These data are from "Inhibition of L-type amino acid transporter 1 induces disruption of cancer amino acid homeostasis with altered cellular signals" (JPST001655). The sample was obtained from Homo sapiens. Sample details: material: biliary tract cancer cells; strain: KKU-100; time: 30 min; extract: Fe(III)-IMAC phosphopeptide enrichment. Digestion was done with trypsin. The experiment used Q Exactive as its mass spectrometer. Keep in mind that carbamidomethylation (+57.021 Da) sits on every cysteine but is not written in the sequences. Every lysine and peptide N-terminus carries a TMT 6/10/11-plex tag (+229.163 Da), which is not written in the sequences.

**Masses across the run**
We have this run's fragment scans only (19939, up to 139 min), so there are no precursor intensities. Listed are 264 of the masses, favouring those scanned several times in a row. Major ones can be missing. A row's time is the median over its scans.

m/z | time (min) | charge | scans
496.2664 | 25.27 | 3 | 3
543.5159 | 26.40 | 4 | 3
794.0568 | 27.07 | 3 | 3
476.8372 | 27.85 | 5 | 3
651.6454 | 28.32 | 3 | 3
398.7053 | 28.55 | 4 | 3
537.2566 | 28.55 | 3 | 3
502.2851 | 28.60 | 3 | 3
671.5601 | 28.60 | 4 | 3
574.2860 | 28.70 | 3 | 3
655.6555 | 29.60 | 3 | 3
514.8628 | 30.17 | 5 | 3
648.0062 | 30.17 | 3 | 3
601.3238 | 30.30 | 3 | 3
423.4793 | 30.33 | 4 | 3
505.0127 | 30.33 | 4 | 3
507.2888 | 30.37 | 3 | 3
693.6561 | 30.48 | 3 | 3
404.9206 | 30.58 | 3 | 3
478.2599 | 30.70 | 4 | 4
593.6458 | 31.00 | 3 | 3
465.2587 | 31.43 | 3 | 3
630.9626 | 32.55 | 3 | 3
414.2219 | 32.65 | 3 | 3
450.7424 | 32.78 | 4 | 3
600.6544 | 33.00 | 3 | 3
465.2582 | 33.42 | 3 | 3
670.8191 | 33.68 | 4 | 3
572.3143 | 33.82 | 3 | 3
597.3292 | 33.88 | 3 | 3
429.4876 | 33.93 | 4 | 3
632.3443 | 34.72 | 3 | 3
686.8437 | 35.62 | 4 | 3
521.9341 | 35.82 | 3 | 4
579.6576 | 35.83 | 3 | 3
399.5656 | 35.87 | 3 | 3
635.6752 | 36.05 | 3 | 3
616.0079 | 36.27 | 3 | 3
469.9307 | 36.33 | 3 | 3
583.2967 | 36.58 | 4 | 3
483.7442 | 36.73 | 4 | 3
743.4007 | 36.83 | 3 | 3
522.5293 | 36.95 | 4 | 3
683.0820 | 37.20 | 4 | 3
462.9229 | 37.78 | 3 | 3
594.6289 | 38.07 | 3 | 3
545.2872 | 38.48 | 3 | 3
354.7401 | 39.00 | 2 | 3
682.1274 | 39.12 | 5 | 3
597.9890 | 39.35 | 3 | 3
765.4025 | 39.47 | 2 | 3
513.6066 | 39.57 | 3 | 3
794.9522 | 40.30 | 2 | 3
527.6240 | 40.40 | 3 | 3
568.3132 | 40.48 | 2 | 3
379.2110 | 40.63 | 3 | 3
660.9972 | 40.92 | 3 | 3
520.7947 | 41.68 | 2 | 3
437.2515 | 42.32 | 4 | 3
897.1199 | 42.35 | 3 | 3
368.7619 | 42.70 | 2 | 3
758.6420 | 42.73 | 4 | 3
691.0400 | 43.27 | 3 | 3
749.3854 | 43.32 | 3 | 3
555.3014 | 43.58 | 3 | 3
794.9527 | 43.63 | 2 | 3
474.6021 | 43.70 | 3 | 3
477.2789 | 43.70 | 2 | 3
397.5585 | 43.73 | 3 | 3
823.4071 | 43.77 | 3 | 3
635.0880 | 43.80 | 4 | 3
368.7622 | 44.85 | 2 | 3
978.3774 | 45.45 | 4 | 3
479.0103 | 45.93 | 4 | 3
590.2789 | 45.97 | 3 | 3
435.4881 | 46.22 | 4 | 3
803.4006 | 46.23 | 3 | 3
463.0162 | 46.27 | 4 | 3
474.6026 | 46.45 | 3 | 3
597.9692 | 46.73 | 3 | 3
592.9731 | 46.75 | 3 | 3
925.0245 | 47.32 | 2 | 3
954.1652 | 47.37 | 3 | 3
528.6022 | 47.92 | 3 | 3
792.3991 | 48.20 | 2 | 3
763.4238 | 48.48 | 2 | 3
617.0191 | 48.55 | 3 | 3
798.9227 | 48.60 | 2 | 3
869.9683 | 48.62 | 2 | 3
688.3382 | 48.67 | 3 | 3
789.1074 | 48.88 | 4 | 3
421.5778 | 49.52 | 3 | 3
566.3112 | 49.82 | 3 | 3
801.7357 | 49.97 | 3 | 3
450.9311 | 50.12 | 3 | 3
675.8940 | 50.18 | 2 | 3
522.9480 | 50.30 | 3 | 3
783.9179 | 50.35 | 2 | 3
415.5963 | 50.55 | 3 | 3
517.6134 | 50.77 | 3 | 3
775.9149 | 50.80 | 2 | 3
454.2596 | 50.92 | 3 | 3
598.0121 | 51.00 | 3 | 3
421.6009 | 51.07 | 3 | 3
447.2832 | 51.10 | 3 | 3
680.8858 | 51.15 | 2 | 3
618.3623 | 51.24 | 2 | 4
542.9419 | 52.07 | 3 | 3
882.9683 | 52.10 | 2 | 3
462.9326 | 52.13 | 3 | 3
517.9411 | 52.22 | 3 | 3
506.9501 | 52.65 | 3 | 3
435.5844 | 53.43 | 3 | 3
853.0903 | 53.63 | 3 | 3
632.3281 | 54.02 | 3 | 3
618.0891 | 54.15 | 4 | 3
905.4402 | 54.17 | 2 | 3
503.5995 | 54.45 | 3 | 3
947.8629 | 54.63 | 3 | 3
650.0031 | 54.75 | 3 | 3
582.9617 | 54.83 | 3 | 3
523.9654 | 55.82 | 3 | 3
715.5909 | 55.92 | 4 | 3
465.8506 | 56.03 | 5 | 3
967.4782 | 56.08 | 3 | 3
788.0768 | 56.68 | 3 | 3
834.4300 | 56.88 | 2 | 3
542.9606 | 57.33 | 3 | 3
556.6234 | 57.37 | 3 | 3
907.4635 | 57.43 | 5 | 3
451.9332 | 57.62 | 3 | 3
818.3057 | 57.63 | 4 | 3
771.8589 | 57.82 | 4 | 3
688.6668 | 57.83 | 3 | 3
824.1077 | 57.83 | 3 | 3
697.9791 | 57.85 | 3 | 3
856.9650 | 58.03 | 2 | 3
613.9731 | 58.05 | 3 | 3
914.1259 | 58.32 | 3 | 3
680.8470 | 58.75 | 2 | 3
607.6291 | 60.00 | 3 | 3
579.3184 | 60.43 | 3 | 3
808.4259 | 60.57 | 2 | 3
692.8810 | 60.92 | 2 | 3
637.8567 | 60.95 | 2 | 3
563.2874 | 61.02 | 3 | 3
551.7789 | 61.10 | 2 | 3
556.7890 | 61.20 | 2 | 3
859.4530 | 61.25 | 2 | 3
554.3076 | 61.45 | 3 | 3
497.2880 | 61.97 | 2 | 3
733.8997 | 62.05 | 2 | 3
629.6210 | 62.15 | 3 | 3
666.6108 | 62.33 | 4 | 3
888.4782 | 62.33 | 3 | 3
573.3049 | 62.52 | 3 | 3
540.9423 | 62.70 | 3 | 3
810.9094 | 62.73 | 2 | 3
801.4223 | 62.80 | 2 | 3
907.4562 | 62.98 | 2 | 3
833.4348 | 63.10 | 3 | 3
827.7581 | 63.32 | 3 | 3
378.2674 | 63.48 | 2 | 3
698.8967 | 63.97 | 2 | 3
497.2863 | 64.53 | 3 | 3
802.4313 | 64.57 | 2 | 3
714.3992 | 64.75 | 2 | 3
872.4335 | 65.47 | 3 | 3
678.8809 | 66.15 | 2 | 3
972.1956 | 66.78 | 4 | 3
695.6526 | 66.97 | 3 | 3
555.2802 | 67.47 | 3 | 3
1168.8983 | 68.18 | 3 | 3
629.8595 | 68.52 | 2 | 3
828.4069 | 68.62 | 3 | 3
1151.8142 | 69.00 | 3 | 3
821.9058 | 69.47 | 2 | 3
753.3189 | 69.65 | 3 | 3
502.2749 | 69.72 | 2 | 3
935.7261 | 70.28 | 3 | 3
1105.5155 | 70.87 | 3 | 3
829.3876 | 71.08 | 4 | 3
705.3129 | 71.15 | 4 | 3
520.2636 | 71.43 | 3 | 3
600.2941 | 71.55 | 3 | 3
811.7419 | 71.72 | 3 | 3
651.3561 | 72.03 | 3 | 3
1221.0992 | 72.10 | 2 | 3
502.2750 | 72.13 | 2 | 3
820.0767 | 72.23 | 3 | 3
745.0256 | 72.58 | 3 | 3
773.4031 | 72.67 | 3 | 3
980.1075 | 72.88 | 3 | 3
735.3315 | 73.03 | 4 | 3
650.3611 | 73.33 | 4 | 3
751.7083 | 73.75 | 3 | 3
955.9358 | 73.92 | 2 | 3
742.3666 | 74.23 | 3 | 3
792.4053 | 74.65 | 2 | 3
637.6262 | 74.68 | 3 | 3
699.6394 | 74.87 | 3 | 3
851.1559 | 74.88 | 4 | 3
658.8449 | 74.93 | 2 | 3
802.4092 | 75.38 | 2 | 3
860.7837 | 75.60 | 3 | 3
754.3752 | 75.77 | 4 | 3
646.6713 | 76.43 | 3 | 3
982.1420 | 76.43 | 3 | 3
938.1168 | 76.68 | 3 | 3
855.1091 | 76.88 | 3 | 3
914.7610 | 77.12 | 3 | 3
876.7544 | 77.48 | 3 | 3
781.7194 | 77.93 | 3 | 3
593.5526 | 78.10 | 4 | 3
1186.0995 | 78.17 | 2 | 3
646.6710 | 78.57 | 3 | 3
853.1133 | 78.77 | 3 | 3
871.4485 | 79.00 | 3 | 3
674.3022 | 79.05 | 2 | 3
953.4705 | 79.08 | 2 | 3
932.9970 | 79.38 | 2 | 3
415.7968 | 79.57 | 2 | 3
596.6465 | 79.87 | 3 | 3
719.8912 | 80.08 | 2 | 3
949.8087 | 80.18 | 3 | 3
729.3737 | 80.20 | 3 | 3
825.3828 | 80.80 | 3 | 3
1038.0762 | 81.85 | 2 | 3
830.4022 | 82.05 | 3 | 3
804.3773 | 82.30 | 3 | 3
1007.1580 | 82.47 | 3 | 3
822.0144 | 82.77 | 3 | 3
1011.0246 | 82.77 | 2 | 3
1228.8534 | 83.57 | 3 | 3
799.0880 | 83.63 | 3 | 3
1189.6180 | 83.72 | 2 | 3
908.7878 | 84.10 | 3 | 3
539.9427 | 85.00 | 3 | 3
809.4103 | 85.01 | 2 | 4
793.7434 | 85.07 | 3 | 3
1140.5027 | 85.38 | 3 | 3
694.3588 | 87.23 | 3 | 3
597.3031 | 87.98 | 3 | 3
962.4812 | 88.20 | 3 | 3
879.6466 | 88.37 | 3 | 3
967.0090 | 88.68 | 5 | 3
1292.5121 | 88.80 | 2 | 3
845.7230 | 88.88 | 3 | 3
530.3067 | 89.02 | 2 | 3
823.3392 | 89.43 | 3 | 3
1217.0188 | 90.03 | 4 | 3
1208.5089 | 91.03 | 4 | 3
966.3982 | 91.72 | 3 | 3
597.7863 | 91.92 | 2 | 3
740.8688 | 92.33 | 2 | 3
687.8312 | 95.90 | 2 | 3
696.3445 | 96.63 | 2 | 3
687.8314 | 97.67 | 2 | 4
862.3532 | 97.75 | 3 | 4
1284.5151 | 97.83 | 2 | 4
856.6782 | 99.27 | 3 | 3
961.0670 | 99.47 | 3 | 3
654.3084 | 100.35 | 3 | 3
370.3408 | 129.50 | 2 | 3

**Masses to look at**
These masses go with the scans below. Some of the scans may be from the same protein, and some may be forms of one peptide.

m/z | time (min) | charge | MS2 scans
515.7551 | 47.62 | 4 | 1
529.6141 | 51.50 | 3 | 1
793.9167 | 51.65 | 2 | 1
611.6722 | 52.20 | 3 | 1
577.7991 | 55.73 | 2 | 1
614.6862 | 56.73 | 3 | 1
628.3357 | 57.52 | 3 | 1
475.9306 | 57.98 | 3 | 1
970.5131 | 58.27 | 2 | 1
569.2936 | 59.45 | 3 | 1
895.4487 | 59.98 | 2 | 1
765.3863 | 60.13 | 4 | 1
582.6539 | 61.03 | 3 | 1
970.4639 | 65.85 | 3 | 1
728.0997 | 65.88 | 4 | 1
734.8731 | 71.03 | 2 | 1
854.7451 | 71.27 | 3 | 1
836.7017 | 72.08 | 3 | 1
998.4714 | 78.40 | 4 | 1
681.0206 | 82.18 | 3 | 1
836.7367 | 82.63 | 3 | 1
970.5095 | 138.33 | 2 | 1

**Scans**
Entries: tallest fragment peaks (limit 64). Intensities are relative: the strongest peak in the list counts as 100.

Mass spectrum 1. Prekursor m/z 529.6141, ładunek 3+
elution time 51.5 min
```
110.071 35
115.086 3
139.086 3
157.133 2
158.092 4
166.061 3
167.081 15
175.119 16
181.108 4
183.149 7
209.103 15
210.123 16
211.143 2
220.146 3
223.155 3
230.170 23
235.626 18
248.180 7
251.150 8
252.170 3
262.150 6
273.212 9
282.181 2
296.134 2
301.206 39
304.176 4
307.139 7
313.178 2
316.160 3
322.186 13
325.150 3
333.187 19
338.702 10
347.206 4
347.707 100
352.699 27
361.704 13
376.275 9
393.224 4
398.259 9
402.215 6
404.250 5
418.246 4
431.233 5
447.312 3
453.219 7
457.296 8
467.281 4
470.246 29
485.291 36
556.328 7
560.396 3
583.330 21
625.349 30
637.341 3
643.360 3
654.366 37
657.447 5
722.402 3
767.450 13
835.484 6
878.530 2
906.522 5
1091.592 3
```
Peak annotations:
301.206  b1+
654.366  y6+
485.291  b3+
110.071  imm(H)
625.349  b5-H3PO4+
470.246  y4+
230.170  whole tag
583.330  y5+
333.187  y3+
235.626  y4++
175.119  y1+
209.103  internal HA
767.450  y7+
322.186  internal ALH
273.212  a1+
398.259  b2+
251.150  internal LH
457.296  a3+
556.328  b4+
453.219  y4-NH3+
183.149  internal PL-CO
262.150  y2+
835.484  b7-H3PO4+
906.522  b8-H3PO4+
181.108  internal HA-CO
393.224  internal ALHA
158.092  y1-NH3+
467.281  b3-H2O+
223.155  internal LH-CO
722.402  b6-H3PO4+
637.341  y6-NH3+
1091.592  y11-H3PO4+
316.160  y3-NH3+
282.181  internal PLA
296.134  internal HAS
211.143  internal PL
Candidate: APSAS(ph)PLALHASR [99%]

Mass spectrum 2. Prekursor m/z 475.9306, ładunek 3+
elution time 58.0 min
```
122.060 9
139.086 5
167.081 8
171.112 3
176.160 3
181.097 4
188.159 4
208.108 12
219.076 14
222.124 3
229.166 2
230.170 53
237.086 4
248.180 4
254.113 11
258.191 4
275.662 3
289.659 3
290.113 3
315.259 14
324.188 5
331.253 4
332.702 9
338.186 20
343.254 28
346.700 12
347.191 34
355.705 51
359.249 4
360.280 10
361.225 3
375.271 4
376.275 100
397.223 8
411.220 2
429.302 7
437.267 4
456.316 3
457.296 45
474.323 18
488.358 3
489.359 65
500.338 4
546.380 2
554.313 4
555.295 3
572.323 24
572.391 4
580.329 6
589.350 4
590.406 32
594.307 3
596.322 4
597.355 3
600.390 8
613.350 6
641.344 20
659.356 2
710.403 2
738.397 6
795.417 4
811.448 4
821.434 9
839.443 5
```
Peak annotations:
376.275  y1+
489.359  y2+
230.170  whole tag
457.296  b2+
590.406  y3+
343.254  b1+
572.323  b3+
641.344  b4-H3PO4+
315.259  a1+
429.302  a2+
738.397  b5-H3PO4+
839.443  b6-H3PO4+
572.391  y3-H2O+
359.249  y1-NH3+
554.313  b3-H2O+
555.295  b3-NH3+
Candidate: LNDS(ph)PTLK [98%]

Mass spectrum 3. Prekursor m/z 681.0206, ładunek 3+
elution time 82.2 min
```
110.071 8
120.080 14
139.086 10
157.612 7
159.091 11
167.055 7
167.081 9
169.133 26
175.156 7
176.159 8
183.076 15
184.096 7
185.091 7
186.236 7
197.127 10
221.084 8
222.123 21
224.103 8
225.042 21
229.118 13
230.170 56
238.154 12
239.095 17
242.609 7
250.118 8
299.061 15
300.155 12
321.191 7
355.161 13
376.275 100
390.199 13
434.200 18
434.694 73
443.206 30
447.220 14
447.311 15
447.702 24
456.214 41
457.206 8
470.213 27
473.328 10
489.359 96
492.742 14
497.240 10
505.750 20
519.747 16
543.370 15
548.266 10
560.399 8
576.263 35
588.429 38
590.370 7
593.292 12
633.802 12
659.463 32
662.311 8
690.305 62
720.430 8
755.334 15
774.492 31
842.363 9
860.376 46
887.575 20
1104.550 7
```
Peak annotations:
376.275  y1+
489.359  y2+
690.305  b4+
230.170  whole tag
860.376  b6-H3PO4+
588.429  y3+
576.263  b3+
659.463  y4+
774.492  y5+
887.575  y6+
447.220  b2+
390.199  b1+
300.155  internal LDA
548.266  a3+
662.311  a4+
Candidate: CGENTS(ph)PVLDAVLK [85%]; CGENT(ph)SPVLDAVLK [15%]
These differ only in where the modification sits.

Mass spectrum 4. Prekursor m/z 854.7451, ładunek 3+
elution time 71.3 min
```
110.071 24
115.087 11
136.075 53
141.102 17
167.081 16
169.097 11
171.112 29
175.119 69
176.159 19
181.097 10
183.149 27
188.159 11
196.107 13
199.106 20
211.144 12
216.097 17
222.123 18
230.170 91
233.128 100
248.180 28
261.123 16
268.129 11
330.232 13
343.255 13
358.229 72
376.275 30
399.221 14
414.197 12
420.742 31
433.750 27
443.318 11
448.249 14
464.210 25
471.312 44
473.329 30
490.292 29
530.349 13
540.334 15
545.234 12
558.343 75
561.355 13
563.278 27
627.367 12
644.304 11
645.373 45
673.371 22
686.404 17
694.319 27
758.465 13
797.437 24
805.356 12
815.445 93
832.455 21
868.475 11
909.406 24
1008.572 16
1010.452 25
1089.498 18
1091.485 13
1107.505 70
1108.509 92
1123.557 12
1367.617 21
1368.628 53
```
Peak annotations:
233.128  internal PY-CO
815.445  b6-H3PO4+
1108.509  y10+ 13C
230.170  whole tag
558.343  b3+
358.229  b1+
1107.505  y10+
175.119  y1+
136.075  imm(Y)
1368.628  y12+ 13C
645.373  b4+
471.312  b2+
171.112  internal PT-CO
183.149  internal PL-CO
563.278  y5+
694.319  y6+
464.210  y4+
1010.452  y9+
909.406  y8+
1367.617  y12+
199.106  internal PT
1089.498  y10-H2O+
216.097  internal SQ
141.102  internal AP-CO
261.123  internal PY
540.334  b3-H2O+
530.349  a3+
330.232  a1+
1123.557  b8+
211.144  internal PL
627.367  b4-H2O+
545.234  internal PTSQM
805.356  y7-NH3+
414.197  internal PTSQ
443.318  a2+
169.097  internal AP
644.304  internal PTSQMV
181.097  internal PT-H2O
Candidate: QLSSTS(ph)PLAPYPTSQMVSSDR with an M+1 precursor [65%]; QLSST(ph)SPLAPYPTSQMVSSDR with an M+1 precursor [35%]
These differ only in where the modification sits.

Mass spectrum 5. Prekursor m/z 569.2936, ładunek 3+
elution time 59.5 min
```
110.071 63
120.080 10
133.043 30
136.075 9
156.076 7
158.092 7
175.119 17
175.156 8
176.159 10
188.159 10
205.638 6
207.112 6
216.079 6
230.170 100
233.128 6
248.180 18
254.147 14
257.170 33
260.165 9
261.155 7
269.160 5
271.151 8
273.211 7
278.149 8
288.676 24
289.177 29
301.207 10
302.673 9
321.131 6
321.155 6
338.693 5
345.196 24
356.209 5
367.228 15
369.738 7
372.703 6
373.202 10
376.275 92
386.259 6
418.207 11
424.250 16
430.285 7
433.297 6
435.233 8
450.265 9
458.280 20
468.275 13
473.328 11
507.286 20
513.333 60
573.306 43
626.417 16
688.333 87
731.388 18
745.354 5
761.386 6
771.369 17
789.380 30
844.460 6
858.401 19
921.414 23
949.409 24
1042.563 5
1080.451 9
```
Peak annotations:
230.170  whole tag
376.275  y1+
688.333  b4+
110.071  imm(H)
513.333  y2+
573.306  b3+
257.170  y2++
133.043  imm(C(cam))
789.380  b5+
345.196  b1+
949.409  b6+
921.414  a6+
458.280  b2+
771.369  b5-H2O+
626.417  y3+
1080.451  b7+
430.285  a2+
761.386  a5+
Candidate: DLDDTCMLHK [99%]

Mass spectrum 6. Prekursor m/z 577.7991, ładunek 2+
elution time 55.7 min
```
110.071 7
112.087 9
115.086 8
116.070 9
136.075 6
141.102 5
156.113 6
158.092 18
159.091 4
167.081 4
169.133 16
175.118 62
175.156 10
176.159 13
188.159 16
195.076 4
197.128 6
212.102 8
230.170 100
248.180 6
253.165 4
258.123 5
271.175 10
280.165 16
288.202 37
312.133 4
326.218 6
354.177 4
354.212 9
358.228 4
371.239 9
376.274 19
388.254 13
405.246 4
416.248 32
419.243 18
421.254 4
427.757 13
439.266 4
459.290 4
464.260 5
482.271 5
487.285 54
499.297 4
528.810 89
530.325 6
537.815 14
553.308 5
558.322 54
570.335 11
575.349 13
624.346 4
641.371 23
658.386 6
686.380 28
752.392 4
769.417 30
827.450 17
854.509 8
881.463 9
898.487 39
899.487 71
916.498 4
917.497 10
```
Peak annotations:
230.170  whole tag
528.810  prec-H3PO4++
175.118  y1+
558.322  b3+
487.285  b2+
288.202  y2+
416.248  b1+
769.417  b5-H3PO4+
686.380  b4+
641.371  y6-H3PO4+
158.092  y1-NH3+
388.254  a1+
570.335  y5-H3PO4+
271.175  y2-NH3+
112.087  imm(R-NH3)
371.239  y3-H3PO4+
658.386  a4+
530.325  a3+
499.297  y4-H3PO4+
459.290  a2+
159.091  imm(W)
Candidate: WAAQT(ph)IR [99%]

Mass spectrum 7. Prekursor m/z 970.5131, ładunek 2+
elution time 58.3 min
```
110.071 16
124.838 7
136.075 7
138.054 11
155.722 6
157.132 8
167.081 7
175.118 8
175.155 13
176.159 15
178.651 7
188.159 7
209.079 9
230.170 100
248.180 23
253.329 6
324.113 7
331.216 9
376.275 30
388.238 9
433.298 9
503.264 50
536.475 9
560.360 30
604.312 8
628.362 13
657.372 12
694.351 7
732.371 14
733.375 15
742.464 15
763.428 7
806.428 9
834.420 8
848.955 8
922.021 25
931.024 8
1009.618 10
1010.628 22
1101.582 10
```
Peak annotations:
230.170  whole tag
503.264  b3+
560.360  y3+
376.275  y1+
742.464  y5-H3PO4+
732.371  b5+
1009.618  y8-H3PO4+
388.238  b2+
604.312  b4+
Candidate: GTDTQTPAVLS(ph)PSK [98%]

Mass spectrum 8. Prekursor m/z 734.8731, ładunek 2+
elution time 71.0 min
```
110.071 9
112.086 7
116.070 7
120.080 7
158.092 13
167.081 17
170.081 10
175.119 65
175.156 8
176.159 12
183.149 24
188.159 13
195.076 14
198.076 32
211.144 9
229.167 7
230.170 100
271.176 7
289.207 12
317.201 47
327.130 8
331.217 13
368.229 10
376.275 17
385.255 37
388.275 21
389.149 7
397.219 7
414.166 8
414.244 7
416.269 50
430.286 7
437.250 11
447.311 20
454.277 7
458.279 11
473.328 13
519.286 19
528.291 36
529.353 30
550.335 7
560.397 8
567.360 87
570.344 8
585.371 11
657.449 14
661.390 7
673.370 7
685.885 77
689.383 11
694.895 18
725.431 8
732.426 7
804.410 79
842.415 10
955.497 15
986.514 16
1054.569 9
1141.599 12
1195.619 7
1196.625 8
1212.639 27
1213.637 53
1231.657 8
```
Peak annotations:
230.170  whole tag
567.360  y5-H3PO4+
804.410  b5+
685.885  prec-H3PO4++
175.119  y1+
416.269  b2+
317.201  b1+
385.255  y3+
529.353  b3+
183.149  internal PL-CO
388.275  a2+
986.514  b7-H3PO4+
955.497  y8-H3PO4+
158.092  y1-NH3+
289.207  a1+
689.383  b4+
842.415  y7-H3PO4+
368.229  y3-NH3+
211.144  internal PL
1054.569  y9-H3PO4+
389.149  internal ICD
454.277  y4-H3PO4+
661.390  a4+
271.176  y2-NH3+
112.086  imm(R-NH3)
Candidate: SVICDIS(ph)PLR [99%]

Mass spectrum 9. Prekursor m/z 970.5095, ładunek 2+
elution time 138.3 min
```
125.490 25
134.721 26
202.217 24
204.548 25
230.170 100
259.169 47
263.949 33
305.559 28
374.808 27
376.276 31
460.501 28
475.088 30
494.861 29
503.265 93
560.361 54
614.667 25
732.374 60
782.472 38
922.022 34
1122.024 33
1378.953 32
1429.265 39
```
The same precursor as scan 7, but 80 min later. Recurring here: scan 7's b3+, b5+, y1+ and y3+.
Peak annotations:
230.170  whole tag
503.265  b3+
732.374  b5+
560.361  y3+
376.276  y1+
Candidate: GTDTQTPAVLS(ph)PSK [75%]; GTDTQT(ph)PAVLSPSK [10%]
These differ only in where the modification sits.

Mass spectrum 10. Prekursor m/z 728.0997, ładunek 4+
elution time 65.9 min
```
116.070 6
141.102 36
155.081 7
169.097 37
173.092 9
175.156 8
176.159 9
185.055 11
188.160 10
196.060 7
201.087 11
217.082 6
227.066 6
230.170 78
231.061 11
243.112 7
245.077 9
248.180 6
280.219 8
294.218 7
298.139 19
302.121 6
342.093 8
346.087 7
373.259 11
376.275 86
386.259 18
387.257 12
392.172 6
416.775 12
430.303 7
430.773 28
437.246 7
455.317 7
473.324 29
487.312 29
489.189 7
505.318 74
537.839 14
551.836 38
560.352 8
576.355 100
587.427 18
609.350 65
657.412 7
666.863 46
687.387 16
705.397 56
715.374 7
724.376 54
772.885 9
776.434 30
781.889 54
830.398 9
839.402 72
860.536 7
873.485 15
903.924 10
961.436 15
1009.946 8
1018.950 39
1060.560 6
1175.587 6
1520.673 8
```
Peak annotations:
576.355  y3+
376.275  y1+
230.170  whole tag
505.318  y2+
839.402  b10++
609.350  b6++
705.397  y4+
781.889  b9++
724.376  b8++
666.863  b7++
1018.950  b13++
551.836  b5++
169.097  internal PA
141.102  internal PA-CO
776.434  y5+
487.312  b4++
430.773  b3++
298.139  internal PAE
587.427  b1+
687.387  y4-H2O+
961.436  b12++
873.485  y6+
387.257  b2++
231.061  internal DD
201.087  internal AE
903.924  b11++
772.885  b9-H2O++
245.077  internal ED
830.398  b10-H2O++
173.092  internal AE-CO
1009.946  b13-H2O++
715.374  b8-H2O++
294.218  b1++
346.087  internal DDD
437.246  y6++
860.536  b3+
227.066  internal ED-H2O
217.082  internal ED-CO
Candidate: KWSLEDDDDDEDDPAEAEK [99%]

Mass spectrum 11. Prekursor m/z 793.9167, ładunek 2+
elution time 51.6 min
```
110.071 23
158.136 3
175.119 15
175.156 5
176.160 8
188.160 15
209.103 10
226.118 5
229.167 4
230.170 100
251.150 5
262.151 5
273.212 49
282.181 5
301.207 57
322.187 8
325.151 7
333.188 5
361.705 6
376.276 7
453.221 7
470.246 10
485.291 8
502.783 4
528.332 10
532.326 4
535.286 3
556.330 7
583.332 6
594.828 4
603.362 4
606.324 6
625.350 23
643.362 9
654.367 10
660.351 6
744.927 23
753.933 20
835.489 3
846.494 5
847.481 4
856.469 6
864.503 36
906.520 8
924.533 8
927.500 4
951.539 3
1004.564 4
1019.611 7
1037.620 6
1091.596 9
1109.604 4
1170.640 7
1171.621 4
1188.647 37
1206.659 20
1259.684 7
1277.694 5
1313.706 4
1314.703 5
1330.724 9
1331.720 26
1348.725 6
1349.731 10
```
Same neutral mass as scan 1, at another charge and at about the same time. Recurring here: that scan's b3+, b4+, y1+, y2+, y3+, y4+, y5+ and y6+.
Peak annotations:
230.170  whole tag
301.207  b1+
273.212  a1+
1188.647  y12-H3PO4+
864.503  y8+
110.071  imm(H)
625.350  b5-H3PO4+
744.927  prec-H3PO4++
175.119  y1+
470.246  y4+
209.103  internal HA
654.367  y6+
528.332  a4+
1091.596  y11-H3PO4+
485.291  b3+
322.187  internal ALH
906.520  b8-H3PO4+
453.221  y4-NH3+
1019.611  b9-H3PO4+
556.330  b4+
583.332  y5+
251.150  internal LH
282.181  internal PLA
333.188  y3+
262.151  y2+
846.494  y8-H2O+
847.481  y8-NH3+
603.362  internal PLALHA
594.828  y12-H3PO4++
532.326  internal PLALH
1004.564  y10-H3PO4+
502.783  y10-H3PO4++
835.489  b7-H3PO4+
Candidate: APSAS(ph)PLALHASR [99%]

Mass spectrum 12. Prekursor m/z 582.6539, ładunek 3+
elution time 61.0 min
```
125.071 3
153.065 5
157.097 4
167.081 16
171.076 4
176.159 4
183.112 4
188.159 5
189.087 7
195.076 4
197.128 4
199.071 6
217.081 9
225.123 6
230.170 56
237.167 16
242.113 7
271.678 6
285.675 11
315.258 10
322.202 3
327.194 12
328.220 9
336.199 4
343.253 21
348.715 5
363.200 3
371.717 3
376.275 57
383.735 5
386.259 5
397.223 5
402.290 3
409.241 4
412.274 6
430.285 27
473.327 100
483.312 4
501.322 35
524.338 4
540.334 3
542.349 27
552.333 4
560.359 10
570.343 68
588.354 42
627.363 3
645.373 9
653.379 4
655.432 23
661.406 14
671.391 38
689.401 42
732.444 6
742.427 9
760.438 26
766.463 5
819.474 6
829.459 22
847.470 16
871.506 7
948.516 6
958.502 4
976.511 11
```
Peak annotations: none made
Candidate: no confident match

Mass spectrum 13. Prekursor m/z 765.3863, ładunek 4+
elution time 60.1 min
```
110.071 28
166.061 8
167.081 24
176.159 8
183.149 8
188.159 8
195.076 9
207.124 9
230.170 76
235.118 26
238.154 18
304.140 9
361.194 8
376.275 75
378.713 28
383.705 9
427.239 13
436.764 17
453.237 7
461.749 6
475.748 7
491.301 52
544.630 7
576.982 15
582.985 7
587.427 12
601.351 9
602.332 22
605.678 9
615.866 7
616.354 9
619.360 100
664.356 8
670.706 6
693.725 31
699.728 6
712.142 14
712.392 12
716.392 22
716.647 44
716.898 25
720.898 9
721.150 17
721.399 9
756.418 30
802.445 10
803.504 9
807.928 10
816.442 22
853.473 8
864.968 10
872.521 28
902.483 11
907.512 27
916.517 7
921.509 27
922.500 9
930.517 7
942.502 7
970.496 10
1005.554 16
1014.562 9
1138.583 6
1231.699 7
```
Peak annotations:
619.360  y3+
230.170  whole tag
376.275  y1+
491.301  y2+
756.418  y4+
110.071  imm(H)
378.713  y4++
872.521  b4-H3PO4+
921.509  b12-H3PO4++
235.118  internal PH
602.332  y3-NH3+
816.442  b10-H3PO4++
436.764  b4-H3PO4++
427.239  y5++
587.427  b1+
970.496  b4+
864.968  b11-H3PO4++
601.351  y3-H2O+
922.500  y6-H3PO4+
207.124  internal PH-CO
616.354  y9-H3PO4++
803.504  b3+
853.473  y5+
942.502  a4+
1231.699  y9-H3PO4+
461.749  y6-H3PO4++
Candidate: KSES(ph)PFRETEPLVS(ph)PHQDK [98%]

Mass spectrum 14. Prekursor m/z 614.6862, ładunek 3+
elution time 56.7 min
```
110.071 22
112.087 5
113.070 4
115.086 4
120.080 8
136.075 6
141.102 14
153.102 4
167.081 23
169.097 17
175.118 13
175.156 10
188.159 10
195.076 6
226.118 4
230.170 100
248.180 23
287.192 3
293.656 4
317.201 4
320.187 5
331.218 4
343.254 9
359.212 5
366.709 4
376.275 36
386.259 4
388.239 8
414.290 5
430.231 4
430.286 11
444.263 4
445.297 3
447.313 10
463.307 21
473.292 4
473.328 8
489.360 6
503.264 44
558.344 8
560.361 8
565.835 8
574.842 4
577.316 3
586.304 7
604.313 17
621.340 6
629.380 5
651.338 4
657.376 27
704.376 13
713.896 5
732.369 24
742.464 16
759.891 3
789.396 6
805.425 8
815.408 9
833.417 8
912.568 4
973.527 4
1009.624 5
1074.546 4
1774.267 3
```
Compared with scan 7, the neutral mass is about 97.97 Da lighter. Shared peaks include scan 7's b2+, b3+, b4+, b5+, y1+ and y3+.
Peak annotations:
230.170  whole tag
503.264  b3+
376.275  y1+
732.369  b5+
463.307  y2+
604.313  b4+
742.464  y5+
704.376  a5+
815.408  b6-H2O+
833.417  b6+
560.361  y3+
388.239  b2+
805.425  a6+
586.304  b4-H2O+
1009.624  y8+
629.380  y4+
912.568  y7+
445.297  y2-H2O+
287.192  b1+
Candidate: GTDTQTPAVLS(-h2o)PSK [90%]

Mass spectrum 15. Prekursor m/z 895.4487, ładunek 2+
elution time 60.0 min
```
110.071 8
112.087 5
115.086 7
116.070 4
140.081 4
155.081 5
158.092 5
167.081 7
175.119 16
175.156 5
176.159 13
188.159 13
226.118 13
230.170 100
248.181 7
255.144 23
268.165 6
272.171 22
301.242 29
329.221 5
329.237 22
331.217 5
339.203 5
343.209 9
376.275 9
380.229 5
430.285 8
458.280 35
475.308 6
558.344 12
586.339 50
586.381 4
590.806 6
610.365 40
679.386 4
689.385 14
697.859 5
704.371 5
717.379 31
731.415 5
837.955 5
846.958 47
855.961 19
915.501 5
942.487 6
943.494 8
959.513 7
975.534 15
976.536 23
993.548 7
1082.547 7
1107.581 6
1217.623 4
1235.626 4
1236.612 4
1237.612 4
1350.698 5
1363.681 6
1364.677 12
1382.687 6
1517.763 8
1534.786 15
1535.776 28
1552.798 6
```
Peak annotations:
230.170  whole tag
586.339  b3+
610.365  y6+
458.280  b2+
717.379  b4+
301.242  a1+
255.144  y2-NH3+
329.237  b1+
272.171  y2+
175.119  y1+
975.534  y10-H3PO4+
689.385  a4+
226.118  internal PQ
558.344  a3+
343.209  y3+
430.285  a2+
1082.547  b8-H3PO4+
268.165  internal PGL
1363.681  y13-H3PO4+
942.487  b6+
112.087  imm(R-NH3)
339.203  internal PGLA
155.081  internal PG
158.092  y1-NH3+
1237.612  b10-H3PO4+ 13C
1236.612  b10-H3PO4+
679.386  y7-H3PO4+
Candidate: VEQMPQAS(ph)PGLAPR [99%]

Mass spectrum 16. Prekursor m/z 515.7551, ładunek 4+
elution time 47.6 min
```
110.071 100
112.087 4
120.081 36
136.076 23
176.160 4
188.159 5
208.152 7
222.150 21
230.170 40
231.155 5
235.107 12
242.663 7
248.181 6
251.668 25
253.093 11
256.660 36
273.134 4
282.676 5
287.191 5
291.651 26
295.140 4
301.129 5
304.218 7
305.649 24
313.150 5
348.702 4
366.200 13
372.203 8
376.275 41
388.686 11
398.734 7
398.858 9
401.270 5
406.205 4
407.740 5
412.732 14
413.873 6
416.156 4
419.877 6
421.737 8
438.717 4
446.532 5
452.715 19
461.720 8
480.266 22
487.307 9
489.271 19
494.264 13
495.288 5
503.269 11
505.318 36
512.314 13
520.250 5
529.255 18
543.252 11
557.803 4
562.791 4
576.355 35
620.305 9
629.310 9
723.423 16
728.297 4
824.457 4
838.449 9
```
Peak annotations:
110.071  imm(H)
376.275  y1+
230.170  whole tag
120.081  imm(F)
505.318  y2+
256.660  b3-H3PO4++
576.355  y3+
305.649  b3++
136.076  imm(Y)
222.150  b2++
452.715  b6-H2O++
723.423  y4+
412.732  b6-H3PO4++
494.264  b7-H3PO4++
512.314  b3-H3PO4+
253.093  internal HD
388.686  b5-H2O++
543.252  b7++
620.305  b9-H3PO4++
838.449  y5+
487.307  y2-H2O+
461.720  b6++
313.150  internal PSQ
287.191  b1+
446.532  b9+++
301.129  internal YH
348.702  b5-H3PO4++
295.140  internal PSQ-H2O
416.156  internal YHD
562.791  b8-H3PO4++
273.134  internal YH-CO
728.297  internal PSQYHD
824.457  b6-H3PO4+
112.087  imm(R-NH3)
Candidate: GRS(ph)PSQYHDFAEK [99%]

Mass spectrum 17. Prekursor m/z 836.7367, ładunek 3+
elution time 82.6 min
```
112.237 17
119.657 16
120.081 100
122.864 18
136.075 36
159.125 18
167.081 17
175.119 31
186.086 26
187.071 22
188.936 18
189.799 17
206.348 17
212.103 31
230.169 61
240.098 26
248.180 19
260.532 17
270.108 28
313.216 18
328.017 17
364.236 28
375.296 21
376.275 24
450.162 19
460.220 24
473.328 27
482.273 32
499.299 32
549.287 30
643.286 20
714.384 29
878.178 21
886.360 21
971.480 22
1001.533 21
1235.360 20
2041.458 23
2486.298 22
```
Peak annotations: none made
Candidate: not identified

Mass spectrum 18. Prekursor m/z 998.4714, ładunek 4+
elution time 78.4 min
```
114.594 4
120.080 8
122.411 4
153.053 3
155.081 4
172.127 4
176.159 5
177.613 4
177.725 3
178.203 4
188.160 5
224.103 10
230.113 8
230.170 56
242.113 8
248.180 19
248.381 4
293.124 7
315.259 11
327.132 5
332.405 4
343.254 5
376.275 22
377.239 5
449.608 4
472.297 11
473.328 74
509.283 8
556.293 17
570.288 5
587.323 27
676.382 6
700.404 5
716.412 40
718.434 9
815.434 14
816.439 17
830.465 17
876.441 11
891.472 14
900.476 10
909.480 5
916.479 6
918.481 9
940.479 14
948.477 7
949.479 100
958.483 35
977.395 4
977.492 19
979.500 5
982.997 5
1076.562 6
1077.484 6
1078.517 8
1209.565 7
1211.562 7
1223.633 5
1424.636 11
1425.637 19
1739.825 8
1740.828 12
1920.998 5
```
Peak annotations: none made
Candidate: not identified

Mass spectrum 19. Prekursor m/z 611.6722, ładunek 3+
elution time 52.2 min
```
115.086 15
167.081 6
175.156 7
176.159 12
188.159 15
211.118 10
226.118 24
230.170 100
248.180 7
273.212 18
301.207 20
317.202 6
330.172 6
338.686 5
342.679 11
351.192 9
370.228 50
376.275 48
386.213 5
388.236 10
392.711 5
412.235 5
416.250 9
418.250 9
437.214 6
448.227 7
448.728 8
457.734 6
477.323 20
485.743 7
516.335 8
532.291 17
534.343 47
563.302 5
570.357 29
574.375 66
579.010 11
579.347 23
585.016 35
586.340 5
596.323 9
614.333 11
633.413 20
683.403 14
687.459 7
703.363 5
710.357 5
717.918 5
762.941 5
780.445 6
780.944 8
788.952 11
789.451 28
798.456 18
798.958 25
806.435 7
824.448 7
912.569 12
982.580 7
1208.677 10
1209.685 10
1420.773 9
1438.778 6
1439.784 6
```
Peak annotations:
230.170  whole tag
574.375  y3+
370.228  b2-H3PO4+
376.275  y1+
570.357  y8++
477.323  y2+
301.207  b1+
273.212  a1+
683.403  y10++
912.569  y6+
579.010  prec-H3PO4+++
596.323  b4-H3PO4+
687.459  y4+
717.918  y11-H3PO4++
412.235  b6-H3PO4++
Candidate: AS(ph)PEARPQIPTK [99%]

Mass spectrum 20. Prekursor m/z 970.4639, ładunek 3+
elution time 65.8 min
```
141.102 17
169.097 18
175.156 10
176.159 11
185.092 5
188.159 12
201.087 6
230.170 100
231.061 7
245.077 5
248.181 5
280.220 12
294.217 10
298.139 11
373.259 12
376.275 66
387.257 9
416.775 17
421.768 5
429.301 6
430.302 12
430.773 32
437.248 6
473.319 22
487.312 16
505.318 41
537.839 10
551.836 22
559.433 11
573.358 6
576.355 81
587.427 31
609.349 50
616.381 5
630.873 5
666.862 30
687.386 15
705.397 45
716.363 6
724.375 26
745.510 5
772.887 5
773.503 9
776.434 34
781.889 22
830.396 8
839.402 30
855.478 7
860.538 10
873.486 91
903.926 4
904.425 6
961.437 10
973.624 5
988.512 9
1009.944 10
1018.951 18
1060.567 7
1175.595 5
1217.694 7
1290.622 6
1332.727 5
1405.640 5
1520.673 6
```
Same neutral mass as scan 10, in a different charge state and at about the same time. Shared peaks include that scan's b13++, y1+, y2+, y3+, y4+, y5+, y6+ and y6++.
Peak annotations:
230.170  whole tag
873.486  y6+
576.355  y3+
376.275  y1+
609.349  b6++
705.397  y4+
505.318  y2+
776.434  y5+
430.773  b3++
587.427  b1+
839.402  b10++
666.862  b7++
724.375  b8++
551.836  b5++
781.889  b9++
169.097  internal PA
1018.951  b13++
141.102  internal PA-CO
487.312  b4++
687.386  y4-H2O+
559.433  a1+
298.139  internal PAE
961.437  b12++
1009.944  b13-H2O++
294.217  b1++
860.538  b3+
387.257  b2++
988.512  y7+
773.503  b2+
830.396  b10-H2O++
1217.694  b6+
231.061  internal DD
855.478  y6-H2O+
201.087  internal AE
904.425  b11++ 13C
437.248  y6++
745.510  a2+
421.768  b3-H2O++
973.624  b4+
772.887  b9-H2O++
1332.727  b7+
245.077  internal ED
903.926  b11++
Candidate: KWSLEDDDDDEDDPAEAEK [99%]

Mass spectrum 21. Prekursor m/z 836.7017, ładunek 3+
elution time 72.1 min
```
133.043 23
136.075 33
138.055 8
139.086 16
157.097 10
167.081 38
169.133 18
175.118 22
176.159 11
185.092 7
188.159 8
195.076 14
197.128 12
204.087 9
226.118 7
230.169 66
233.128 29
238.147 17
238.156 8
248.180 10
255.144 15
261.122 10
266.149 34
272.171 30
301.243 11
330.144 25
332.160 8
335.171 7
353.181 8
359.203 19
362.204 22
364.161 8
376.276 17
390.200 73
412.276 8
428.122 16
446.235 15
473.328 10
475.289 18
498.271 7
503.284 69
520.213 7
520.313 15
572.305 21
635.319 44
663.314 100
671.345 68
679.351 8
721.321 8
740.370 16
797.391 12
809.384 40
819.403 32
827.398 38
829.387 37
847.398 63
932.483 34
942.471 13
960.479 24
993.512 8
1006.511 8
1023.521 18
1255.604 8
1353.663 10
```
Peak annotations:
663.314  b3+
390.200  b1+
503.284  b2+
671.345  y6+
230.169  whole tag
847.398  b5+
635.319  a3+
827.398  y8-H3PO4+
167.081  internal PS-H2O
829.387  b5-H2O+
932.483  a6+
136.075  imm(Y)
819.403  a5+
272.171  y2+
233.128  internal PY-CO
960.479  b6+
133.043  imm(C(cam))
175.118  y1+
362.204  a1+
359.203  y3+
169.133  internal PV-CO
1023.521  y10-H3PO4+
475.289  a2+
740.370  y7-H3PO4+
428.122  internal PYS(ph)
255.144  y2-NH3+
446.235  y4+
942.471  b6-H2O+
197.128  internal PV
157.097  internal PS-CO
261.122  internal PY
226.118  internal PQ
185.092  internal PS
Candidate: CICPSLPYS(ph)PVSS(ph)PQSSPR [85%]; CICPSLPY(ph)SPVSS(ph)PQSSPR [15%]
These differ only in where the modification sits.

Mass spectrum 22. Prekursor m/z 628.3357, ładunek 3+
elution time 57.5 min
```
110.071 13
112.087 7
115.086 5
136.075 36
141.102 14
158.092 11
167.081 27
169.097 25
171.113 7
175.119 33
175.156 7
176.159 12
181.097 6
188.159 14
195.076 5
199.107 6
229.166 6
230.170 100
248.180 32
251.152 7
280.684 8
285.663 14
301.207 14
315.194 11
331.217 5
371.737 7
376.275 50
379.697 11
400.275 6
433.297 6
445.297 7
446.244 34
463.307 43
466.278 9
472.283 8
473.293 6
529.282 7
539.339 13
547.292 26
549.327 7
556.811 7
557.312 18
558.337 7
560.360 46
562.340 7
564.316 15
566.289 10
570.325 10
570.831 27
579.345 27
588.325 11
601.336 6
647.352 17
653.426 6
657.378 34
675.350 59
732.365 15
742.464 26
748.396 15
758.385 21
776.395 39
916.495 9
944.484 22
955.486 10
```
Compared with scan 7, this peptide measures about 57.03 Da lighter. Recurring here: that scan's y1+ and y3+. Moved by the same mass: that scan's b2+ to 331.217 (b1+ here), b3+ to 446.244 (b2+ here), b4+ to 547.292 (b3+ here), b5+ to 675.350 (b4+ here).
Peak annotations:
230.170  whole tag
675.350  b4+
376.275  y1+
560.360  y3+
463.307  y2+
776.395  b5+
446.244  b2+
742.464  y5-H3PO4+
547.292  b3+
944.484  b7+
758.385  b5-H2O+
647.352  a4+
315.194  y4-H3PO4++
916.495  a7+
280.684  y3++
371.737  y5-H3PO4++
529.282  b3-H2O+
445.297  y2-H2O+
331.217  b1+
Candidate: TDTQTPAVLS(ph)PSK [99%]

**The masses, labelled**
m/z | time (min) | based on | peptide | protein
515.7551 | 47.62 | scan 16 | GRS(ph)PSQYHDFAEK | TCF20
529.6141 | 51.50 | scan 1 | APSAS(ph)PLALHASR | MICALL1
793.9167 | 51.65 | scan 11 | APSAS(ph)PLALHASR | MICALL1
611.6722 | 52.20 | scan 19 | AS(ph)PEARPQIPTK | MICALL1
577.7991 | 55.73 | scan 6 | WAAQT(ph)IR | MYO1C
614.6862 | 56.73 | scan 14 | GTDTQTPAVLS(-h2o)PSK | NOP2
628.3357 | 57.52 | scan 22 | TDTQTPAVLS(ph)PSK | NOP2
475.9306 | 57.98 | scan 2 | LNDS(ph)PTLK | SETD2
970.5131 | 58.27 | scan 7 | GTDTQTPAVLS(ph)PSK | NOP2
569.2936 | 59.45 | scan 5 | DLDDTCMLHK | SETD2
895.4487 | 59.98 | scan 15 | VEQMPQAS(ph)PGLAPR | MICALL1
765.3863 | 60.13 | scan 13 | KSES(ph)PFRETEPLVS(ph)PHQDK | SETD2
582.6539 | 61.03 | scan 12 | unassigned | -
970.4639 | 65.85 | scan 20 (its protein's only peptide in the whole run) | KWSLEDDDDDEDDPAEAEK | DDX46 (rests on one peptide)
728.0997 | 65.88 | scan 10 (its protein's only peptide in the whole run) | KWSLEDDDDDEDDPAEAEK | DDX46 (rests on one peptide)
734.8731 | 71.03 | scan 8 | SVICDIS(ph)PLR | TCF20
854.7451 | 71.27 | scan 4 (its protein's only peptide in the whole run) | QLSSTS(ph)PLAPYPTSQMVSSDR with an M+1 precursor (site uncertain) | CRTC3 (rests on one peptide)
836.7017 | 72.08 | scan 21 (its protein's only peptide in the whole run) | CICPSLPYS(ph)PVSS(ph)PQSSPR (site uncertain) | CAMKK2 (rests on one peptide)
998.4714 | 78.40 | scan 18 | unassigned | -
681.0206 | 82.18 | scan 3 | CGENTS(ph)PVLDAVLK (site uncertain) | SETD2
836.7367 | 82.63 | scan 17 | unassigned | -
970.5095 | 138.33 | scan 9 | GTDTQTPAVLS(ph)PSK (site uncertain) | NOP2

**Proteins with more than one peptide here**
- Scans 1, 11, 15 and 19: 3 peptides of MICAL-like protein 1 (MICALL1, Q8N3F8). These scans cover residues 272-283, 482-494 and 571-584 of its 863 residues.
- Scans 2, 3, 5 and 13: 4 peptides of Histone-lysine N-methyltransferase SETD2 (SETD2, Q9BYW2). These scans cover residues 621-628, 731-759 and 900-913 of its 2564 residues.
- Scans 7, 9, 14 and 22: 2 peptides of 28S rRNA (cytosine(4447)-C(5))-methyltransferase (NOP2, P46087). These scans cover residues 722-735 of its 812 residues.
- Scans 8 and 16: 2 peptides of Transcription factor 20 (TCF20, Q9UGU0). These scans cover residues 865-874 and 1003-1015 of its 1960 residues.